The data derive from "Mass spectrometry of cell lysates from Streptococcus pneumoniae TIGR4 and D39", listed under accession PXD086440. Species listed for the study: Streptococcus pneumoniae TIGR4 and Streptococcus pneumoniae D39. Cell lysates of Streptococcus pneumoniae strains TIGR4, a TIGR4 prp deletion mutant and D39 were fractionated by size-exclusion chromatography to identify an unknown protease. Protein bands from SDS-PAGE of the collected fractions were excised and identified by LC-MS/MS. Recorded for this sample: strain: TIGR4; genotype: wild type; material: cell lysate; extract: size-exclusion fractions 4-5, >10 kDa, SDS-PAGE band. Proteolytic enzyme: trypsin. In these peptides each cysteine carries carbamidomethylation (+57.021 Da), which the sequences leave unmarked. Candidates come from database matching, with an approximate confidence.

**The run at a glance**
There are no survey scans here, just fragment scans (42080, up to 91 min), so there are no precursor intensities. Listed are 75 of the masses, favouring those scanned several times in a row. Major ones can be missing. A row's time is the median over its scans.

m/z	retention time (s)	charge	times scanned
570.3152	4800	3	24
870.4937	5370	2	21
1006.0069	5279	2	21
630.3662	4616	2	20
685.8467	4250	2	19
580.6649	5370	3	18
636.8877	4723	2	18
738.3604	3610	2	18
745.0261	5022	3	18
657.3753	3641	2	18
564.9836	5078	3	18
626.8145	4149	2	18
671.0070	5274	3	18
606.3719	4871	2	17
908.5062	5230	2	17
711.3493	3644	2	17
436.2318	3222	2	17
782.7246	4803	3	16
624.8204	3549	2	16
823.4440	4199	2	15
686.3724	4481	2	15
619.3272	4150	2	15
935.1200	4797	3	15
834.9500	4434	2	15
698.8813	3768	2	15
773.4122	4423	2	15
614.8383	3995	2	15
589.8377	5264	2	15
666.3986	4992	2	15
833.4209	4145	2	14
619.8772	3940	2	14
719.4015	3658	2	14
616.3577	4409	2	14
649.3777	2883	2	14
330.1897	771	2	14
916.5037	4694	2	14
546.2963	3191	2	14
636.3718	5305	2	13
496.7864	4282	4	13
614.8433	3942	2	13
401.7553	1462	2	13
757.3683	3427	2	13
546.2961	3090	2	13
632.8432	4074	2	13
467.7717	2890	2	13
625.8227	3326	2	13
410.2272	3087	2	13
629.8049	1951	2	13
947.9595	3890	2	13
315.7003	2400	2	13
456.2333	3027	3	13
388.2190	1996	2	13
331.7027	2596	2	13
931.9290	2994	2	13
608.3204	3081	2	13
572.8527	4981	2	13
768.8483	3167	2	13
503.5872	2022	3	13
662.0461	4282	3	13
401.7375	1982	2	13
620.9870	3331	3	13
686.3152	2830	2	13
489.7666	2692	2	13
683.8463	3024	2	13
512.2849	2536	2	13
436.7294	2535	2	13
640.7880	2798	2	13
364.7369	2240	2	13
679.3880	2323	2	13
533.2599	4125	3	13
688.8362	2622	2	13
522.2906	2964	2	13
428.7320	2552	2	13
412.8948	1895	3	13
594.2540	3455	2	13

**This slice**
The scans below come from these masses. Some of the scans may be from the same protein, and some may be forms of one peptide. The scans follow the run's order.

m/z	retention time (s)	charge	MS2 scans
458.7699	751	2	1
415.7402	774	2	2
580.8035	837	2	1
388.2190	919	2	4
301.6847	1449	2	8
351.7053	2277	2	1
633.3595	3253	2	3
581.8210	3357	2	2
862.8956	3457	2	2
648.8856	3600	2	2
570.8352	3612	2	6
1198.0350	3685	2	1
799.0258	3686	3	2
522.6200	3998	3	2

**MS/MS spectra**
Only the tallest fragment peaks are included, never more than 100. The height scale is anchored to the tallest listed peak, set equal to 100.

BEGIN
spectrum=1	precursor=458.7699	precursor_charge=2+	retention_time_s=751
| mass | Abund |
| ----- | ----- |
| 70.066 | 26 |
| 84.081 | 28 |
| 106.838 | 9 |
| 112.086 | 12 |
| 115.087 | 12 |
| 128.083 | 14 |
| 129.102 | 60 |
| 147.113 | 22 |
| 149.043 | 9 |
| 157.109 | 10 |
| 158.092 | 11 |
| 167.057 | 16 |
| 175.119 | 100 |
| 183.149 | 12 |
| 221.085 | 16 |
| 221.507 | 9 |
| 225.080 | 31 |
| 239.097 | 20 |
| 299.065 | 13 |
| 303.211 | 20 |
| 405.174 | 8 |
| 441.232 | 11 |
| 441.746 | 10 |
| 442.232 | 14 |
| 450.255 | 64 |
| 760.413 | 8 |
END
Possible peptides: unknown

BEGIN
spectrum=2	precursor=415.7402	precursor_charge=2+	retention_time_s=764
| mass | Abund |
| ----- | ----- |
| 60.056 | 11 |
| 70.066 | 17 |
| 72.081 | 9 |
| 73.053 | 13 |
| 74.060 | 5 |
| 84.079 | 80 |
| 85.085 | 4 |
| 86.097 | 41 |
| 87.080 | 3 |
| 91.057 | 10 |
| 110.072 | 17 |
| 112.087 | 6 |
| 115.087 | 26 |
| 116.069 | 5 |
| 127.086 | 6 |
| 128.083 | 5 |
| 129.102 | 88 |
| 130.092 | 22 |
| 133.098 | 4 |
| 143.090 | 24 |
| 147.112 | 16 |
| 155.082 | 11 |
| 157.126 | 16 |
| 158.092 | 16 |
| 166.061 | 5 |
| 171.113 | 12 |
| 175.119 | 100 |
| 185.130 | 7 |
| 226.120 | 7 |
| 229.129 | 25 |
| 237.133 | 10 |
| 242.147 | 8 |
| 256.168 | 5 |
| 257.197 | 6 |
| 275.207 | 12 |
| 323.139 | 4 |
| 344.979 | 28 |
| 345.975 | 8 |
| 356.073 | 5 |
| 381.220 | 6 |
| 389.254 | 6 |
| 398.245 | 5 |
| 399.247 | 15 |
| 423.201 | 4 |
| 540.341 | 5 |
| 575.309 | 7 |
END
Possible peptides: unassigned

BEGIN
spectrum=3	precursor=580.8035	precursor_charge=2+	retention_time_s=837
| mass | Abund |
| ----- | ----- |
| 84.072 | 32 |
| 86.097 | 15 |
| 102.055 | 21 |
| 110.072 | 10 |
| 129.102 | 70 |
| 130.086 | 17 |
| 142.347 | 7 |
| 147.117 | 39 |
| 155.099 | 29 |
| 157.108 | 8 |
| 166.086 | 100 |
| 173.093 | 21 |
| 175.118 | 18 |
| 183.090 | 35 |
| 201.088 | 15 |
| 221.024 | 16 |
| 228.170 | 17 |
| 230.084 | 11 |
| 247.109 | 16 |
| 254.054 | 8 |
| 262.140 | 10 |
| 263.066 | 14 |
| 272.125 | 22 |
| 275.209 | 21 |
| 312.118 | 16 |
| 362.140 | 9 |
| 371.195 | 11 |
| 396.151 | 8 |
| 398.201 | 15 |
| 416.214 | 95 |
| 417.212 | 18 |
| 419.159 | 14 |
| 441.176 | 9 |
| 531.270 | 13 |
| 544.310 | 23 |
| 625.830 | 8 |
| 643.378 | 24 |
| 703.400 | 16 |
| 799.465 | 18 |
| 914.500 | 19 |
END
Possible peptides:
* VM[+15.9949]DGVVKPGDK, confident
From: Elongation factor 4 (lepA, Q97QK5)
Labelled peaks: 129.102 -> y1-H2O; 130.086 -> y1-NH3; 247.109 -> b2; 262.140 -> y2; 272.125 -> int. DGV; 362.140 -> b3; 371.195 -> int. DGVV; 398.201 -> y4-H2O; 416.214 -> y4; 419.159 -> b4; 531.270 -> y10^2; 544.310 -> y5; 643.378 -> y6; 799.465 -> y8; 914.500 -> y9

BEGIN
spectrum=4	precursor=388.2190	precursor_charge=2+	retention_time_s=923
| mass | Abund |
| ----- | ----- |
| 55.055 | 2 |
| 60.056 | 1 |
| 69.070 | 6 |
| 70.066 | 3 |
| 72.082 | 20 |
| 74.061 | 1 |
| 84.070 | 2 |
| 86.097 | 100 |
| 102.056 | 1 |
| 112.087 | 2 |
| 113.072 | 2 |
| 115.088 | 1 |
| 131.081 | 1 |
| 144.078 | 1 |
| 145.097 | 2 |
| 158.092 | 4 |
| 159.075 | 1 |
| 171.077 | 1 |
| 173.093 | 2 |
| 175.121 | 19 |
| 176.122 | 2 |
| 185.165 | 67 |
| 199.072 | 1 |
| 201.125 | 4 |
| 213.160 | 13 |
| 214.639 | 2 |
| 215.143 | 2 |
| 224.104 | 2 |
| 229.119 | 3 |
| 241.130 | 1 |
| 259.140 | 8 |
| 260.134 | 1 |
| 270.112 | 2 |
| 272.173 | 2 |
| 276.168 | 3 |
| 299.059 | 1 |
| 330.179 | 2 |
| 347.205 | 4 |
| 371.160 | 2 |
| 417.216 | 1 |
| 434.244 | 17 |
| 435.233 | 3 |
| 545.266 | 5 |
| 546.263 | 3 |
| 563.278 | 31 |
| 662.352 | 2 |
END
Possible peptides:
* IVESATR, confident
From: Small ribosomal subunit protein uS10 (rpsJ, Q04MN7)
Labelled peaks: 72.082 -> Imm-V; 74.061 -> Imm-T; 86.097 -> Imm-L/I; 102.056 -> Imm-E; 112.087 -> Imm-R-NH3; 131.081 -> int. SA-CO; 145.097 -> int. AT-CO; 158.092 -> y1-NH3; 159.075 -> int. SA; 173.093 -> int. AT; 175.121 -> y1; 185.165 -> a2; 201.125 -> int. VE-CO; 213.160 -> b2; 229.119 -> int. VE; 259.140 -> y2-NH3; 276.168 -> y2; 330.179 -> y3-NH3; 347.205 -> y3; 417.216 -> y4-NH3; 434.244 -> y4; 545.266 -> y5-H2O; 563.278 -> y5; 662.352 -> y6

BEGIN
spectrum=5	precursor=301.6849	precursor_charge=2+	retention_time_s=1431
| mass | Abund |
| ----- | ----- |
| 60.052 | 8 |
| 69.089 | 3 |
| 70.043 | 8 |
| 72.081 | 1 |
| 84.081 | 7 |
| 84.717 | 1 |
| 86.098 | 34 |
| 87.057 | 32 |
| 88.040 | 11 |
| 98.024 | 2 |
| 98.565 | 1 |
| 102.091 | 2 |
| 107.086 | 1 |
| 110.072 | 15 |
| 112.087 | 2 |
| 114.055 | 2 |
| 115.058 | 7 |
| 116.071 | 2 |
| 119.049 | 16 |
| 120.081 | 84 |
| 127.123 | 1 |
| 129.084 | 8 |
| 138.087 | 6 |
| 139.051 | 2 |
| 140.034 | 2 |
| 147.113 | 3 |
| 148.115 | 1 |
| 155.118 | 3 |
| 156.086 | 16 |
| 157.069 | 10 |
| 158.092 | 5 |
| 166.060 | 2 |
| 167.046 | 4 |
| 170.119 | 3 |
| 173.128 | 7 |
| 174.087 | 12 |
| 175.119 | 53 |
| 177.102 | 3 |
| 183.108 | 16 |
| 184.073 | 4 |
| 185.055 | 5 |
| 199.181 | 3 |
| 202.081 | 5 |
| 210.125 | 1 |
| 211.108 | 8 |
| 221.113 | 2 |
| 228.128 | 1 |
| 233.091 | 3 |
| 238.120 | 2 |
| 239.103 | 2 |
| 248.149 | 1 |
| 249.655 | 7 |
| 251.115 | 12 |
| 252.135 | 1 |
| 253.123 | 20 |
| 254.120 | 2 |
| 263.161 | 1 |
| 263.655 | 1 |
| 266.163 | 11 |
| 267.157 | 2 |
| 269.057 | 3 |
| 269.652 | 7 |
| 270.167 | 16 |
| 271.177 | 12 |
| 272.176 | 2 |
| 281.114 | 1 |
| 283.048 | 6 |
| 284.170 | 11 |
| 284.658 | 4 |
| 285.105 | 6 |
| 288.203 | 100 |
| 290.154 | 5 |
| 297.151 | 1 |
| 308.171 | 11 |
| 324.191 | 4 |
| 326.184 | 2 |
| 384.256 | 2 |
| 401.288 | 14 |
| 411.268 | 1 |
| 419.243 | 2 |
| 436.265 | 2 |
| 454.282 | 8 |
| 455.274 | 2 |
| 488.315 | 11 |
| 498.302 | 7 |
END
Possible peptides: no peptide assigned

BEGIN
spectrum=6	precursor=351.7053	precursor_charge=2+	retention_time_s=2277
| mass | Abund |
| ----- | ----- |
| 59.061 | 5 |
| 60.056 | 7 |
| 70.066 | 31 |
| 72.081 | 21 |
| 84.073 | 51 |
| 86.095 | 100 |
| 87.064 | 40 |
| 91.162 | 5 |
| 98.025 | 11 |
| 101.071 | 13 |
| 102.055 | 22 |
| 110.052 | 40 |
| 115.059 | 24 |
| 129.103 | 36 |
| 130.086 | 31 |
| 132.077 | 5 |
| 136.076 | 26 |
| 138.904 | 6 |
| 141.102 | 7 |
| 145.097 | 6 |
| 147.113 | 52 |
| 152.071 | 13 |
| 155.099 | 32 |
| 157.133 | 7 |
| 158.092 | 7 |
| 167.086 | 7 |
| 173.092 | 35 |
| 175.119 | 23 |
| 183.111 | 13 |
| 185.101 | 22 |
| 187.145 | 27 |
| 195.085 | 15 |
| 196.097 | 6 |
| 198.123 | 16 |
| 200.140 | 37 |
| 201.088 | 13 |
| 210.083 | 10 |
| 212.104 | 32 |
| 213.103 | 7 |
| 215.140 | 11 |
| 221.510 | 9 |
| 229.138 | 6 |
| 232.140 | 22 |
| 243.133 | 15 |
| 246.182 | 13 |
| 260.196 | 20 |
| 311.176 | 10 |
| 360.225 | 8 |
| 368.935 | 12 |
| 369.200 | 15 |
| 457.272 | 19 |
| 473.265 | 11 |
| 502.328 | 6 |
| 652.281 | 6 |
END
Possible peptides: no peptide assigned

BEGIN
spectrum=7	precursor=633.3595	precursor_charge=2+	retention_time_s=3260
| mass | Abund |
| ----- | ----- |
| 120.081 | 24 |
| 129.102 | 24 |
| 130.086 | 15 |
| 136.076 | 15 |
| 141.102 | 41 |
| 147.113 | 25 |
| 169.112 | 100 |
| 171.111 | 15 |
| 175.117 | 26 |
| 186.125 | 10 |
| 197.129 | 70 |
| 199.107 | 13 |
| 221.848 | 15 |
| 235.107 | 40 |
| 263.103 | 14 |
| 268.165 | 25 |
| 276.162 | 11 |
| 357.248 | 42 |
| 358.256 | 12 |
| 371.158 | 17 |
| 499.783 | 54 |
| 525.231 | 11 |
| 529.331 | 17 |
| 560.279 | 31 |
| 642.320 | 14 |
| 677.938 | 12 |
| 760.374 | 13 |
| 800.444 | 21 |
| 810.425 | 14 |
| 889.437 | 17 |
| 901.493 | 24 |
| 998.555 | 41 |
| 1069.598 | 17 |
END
Possible peptides:
* VPAPTGDVTAPLK, confident
From: Elongation factor 4 (lepA, Q97QK5)
Labelled peaks: 129.102 -> y1-H2O; 130.086 -> y1-NH3; 147.113 -> y1; 171.111 -> int. PT-CO; 197.129 -> b2; 199.107 -> int. PT; 268.165 -> b3; 357.248 -> y3; 371.158 -> int. PTGD; 499.783 -> y10^2; 529.331 -> y5; 800.444 -> y8; 901.493 -> y9; 998.555 -> y10; 1069.598 -> y11

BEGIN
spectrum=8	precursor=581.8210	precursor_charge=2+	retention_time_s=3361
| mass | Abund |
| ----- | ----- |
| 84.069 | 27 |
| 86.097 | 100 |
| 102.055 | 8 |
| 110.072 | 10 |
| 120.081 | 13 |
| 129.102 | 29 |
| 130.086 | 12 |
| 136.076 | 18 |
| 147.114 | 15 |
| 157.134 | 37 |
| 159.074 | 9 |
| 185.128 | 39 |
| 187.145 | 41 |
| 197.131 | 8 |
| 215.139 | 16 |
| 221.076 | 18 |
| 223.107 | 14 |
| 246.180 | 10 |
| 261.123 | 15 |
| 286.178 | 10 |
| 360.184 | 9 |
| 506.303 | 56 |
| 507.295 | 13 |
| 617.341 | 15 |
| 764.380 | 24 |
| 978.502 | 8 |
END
Possible peptides:
* IATIEEPYVK, confident
From: Elongation factor 4 (lepA, Q97QK5)
Labelled peaks: 86.097 -> Imm-L/I; 102.055 -> Imm-E; 129.102 -> y1-H2O; 130.086 -> y1-NH3; 136.076 -> Imm-Y; 147.114 -> y1; 157.134 -> a2; 185.128 -> b2; 187.145 -> int. TI-CO; 215.139 -> int. TI; 246.180 -> y2; 261.123 -> int. PY; 286.178 -> b3; 506.303 -> y4; 617.341 -> y5-H2O; 764.380 -> y6; 978.502 -> y8

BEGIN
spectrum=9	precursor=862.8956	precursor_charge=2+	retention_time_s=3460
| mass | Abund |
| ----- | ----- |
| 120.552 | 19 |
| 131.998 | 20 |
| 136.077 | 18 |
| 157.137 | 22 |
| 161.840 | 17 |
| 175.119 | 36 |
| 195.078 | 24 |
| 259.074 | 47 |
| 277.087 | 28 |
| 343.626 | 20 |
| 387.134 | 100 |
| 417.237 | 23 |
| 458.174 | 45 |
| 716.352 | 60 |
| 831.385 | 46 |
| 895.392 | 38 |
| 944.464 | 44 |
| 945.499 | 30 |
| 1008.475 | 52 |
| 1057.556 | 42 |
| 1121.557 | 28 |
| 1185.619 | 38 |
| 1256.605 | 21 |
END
Possible peptides:
* EM[+15.9949]QAQLLDSM[+15.9949]ELER, fairly confident
From: Elongation factor 4 (lepA, Q97QK5)
Labelled peaks: 175.119 -> y1; 259.074 -> b2-H2O; 277.087 -> b2; 387.134 -> b3-H2O; 417.237 -> y3; 458.174 -> b4-H2O; 716.352 -> y12-NH3^2; 831.385 -> y7-CH4SO; 895.392 -> y7; 1008.475 -> y8; 1057.556 -> y9-CH4SO; 1121.557 -> y9; 1185.619 -> y10-CH4SO

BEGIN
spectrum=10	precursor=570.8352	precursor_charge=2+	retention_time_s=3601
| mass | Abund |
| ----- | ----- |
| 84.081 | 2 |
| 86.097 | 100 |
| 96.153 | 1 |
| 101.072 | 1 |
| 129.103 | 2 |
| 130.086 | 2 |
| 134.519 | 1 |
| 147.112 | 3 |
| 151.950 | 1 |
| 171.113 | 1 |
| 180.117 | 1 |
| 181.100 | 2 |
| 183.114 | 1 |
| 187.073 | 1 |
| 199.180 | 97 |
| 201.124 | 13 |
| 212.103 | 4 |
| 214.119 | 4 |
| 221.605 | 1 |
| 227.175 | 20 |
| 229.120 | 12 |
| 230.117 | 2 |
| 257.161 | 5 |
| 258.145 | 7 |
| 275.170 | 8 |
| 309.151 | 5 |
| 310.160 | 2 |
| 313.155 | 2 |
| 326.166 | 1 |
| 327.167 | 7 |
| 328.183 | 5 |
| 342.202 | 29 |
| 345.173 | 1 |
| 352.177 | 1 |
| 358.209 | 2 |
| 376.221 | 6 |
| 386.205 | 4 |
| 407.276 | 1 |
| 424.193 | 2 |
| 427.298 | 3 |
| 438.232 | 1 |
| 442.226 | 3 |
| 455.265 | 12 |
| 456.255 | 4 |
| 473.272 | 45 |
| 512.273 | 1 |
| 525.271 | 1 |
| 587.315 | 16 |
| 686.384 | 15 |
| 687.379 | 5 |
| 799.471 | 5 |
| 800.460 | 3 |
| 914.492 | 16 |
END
Possible peptides:
* LIDIVNPTQK, confident
From: Small ribosomal subunit protein uS10 (rpsJ, Q04MN7)
Labelled peaks: 84.081 -> Imm-K-NH3; 86.097 -> Imm-L/I; 101.072 -> Imm-Q; 129.103 -> y1-H2O; 130.086 -> y1-NH3; 147.112 -> y1; 199.180 -> a2; 201.124 -> int. ID-CO; 212.103 -> int. NP; 214.119 -> int. VN; 227.175 -> b2; 229.120 -> int. ID; 257.161 -> y2-H2O; 258.145 -> y2-NH3; 275.170 -> y2; 327.167 -> int. PTQ; 342.202 -> b3; 358.209 -> y3-H2O; 376.221 -> y3; 442.226 -> int. DIVN; 455.265 -> y4-H2O; 473.272 -> y4; 587.315 -> y5; 686.384 -> y6; 799.471 -> y7; 914.492 -> y8

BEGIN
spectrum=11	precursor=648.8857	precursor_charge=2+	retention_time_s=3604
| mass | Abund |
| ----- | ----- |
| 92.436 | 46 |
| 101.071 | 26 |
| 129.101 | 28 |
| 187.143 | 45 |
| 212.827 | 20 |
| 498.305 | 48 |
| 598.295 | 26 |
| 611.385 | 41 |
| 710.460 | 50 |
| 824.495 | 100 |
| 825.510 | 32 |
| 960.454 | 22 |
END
Possible peptides:
* RLIDIVNPTQK, fairly confident
From: Small ribosomal subunit protein uS10 (rpsJ, Q04MN7)
Labelled peaks: 101.071 -> Imm-Q; 129.101 -> y1-H2O; 498.305 -> b4; 611.385 -> b5; 710.460 -> b6; 824.495 -> b7

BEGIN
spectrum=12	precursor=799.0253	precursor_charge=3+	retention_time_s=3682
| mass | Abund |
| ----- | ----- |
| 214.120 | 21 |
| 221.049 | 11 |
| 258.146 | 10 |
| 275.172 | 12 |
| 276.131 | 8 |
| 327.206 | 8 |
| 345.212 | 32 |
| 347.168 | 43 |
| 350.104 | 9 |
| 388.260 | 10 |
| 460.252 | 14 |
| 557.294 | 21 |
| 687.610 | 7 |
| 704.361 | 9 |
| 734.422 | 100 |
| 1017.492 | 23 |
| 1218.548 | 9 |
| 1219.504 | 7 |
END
Possible peptides:
* VNLTDGESM[+15.9949]DVSNPSEFPDPTK, fairly confident
From: Elongation factor 4 (lepA, Q97QK5)
Labelled peaks: 214.120 -> b2; 327.206 -> b3; 345.212 -> y3; 350.104 -> int. SM[+15.9949]D; 557.294 -> y5; 704.361 -> y6; 1017.492 -> y9; 1218.548 -> y11

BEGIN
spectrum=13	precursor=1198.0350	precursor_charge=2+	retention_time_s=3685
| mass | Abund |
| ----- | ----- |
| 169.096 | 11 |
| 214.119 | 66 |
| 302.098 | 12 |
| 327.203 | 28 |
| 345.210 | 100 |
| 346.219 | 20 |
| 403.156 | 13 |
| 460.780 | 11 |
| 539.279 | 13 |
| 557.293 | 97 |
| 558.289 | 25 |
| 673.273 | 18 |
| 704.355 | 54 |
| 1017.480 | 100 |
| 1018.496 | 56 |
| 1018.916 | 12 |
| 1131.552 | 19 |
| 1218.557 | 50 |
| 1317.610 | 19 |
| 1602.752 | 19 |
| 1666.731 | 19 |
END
Same neutral mass as scan 12, in a different charge state and at about the same time. The peaks in common include that scan's b2, b3, y3, y5, y6, y9 and y11.
Possible peptides:
* VNLTDGESM[+15.9949]DVSNPSEFPDPTK, fairly confident
From: Elongation factor 4 (lepA, Q97QK5)
Labelled peaks: 214.119 -> b2; 302.098 -> int. DGE; 327.203 -> b3; 345.210 -> y3; 539.279 -> y5-H2O; 557.293 -> y5; 704.355 -> y6; 1017.480 -> y9; 1131.552 -> y10; 1218.557 -> y11; 1317.610 -> y12; 1666.731 -> y15

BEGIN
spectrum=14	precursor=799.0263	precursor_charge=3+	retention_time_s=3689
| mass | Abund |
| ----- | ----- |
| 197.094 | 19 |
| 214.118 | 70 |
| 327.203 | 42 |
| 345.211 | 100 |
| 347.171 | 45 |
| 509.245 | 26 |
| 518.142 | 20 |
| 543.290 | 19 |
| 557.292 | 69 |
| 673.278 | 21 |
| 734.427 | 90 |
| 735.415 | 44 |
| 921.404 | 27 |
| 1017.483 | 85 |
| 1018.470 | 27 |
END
The same neutral mass as scan 13, at another charge and at about the same time. The peaks in common include scan 13's b2, b3, y3, y5 and y9.
Possible peptides:
* VNLTDGESM[+15.9949]DVSNPSEFPDPTK, tentative
From: Elongation factor 4 (lepA, Q97QK5), if the peptide is right
Labelled peaks: 214.118 -> b2; 327.203 -> b3; 345.211 -> y3; 509.245 -> y9^2; 557.292 -> y5; 673.278 -> int. PSEFPD; 1017.483 -> y9

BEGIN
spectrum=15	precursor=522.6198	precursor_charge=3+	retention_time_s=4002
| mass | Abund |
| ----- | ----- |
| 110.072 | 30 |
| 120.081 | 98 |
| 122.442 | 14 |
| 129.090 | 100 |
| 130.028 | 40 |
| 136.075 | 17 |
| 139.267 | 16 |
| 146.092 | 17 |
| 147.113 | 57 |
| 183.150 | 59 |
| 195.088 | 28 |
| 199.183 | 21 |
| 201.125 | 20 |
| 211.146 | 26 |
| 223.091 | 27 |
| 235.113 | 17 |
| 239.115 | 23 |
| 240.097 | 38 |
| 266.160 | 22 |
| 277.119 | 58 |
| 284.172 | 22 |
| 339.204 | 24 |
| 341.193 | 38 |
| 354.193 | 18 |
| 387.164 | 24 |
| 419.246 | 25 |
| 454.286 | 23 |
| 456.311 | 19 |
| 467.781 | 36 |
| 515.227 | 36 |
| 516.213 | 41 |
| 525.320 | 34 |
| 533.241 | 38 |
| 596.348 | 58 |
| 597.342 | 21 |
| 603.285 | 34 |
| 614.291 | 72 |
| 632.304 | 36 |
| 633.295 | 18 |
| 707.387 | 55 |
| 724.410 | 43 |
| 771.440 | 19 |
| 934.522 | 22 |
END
Possible peptides:
* QQFEVPIQAAIGHK, confident
From: Elongation factor 4 (lepA, Q97QK5)
Labelled peaks: 110.072 -> Imm-H; 120.081 -> Imm-F; 147.113 -> y1; 183.150 -> int. PI-CO; 195.088 -> int. GH; 211.146 -> int. PI; 239.115 -> b2-H2O; 240.097 -> b2-NH3; 266.160 -> y2-H2O; 277.119 -> int. FE; 284.172 -> y2; 339.204 -> int. PIQ; 341.193 -> y3; 354.193 -> y7-NH3^2; 387.164 -> b3-NH3; 419.246 -> y8^2; 454.286 -> y4; 467.781 -> y9^2; 515.227 -> b4-H2O; 516.213 -> b4-NH3; 525.320 -> y5; 533.241 -> b4; 596.348 -> y6; 614.291 -> b5-H2O; 632.304 -> b5; 707.387 -> y7-NH3; 724.410 -> y7

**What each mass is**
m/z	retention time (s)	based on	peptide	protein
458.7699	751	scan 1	unknown	-
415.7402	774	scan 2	unknown	-
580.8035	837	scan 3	VM[+15.9949]DGVVKPGDK	lepA
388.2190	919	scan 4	IVESATR	rpsJ
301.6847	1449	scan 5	unknown	-
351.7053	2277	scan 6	unknown	-
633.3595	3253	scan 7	VPAPTGDVTAPLK	lepA
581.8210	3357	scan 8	IATIEEPYVK	lepA
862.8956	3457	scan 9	EM[+15.9949]QAQLLDSM[+15.9949]ELER	lepA
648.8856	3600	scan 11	RLIDIVNPTQK	rpsJ
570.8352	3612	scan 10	LIDIVNPTQK	rpsJ
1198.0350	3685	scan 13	VNLTDGESM[+15.9949]DVSNPSEFPDPTK	lepA
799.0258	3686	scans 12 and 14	VNLTDGESM[+15.9949]DVSNPSEFPDPTK	lepA
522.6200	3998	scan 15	QQFEVPIQAAIGHK	lepA

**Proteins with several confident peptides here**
- Scans 3, 7, 8, 9, 12, 13 and 15: 6 peptides of Elongation factor 4 (lepA, Q97QK5). These scans cover residues 44-57, 189-201, 221-231, 383-414 and 532-545 of its 607 residues. Scan 14 may belong here too.
- Scans 4, 10 and 11: 3 peptides of Small ribosomal subunit protein uS10 (rpsJ, Q04MN7). These scans cover residues 25-31 and 72-82 of its 102 residues.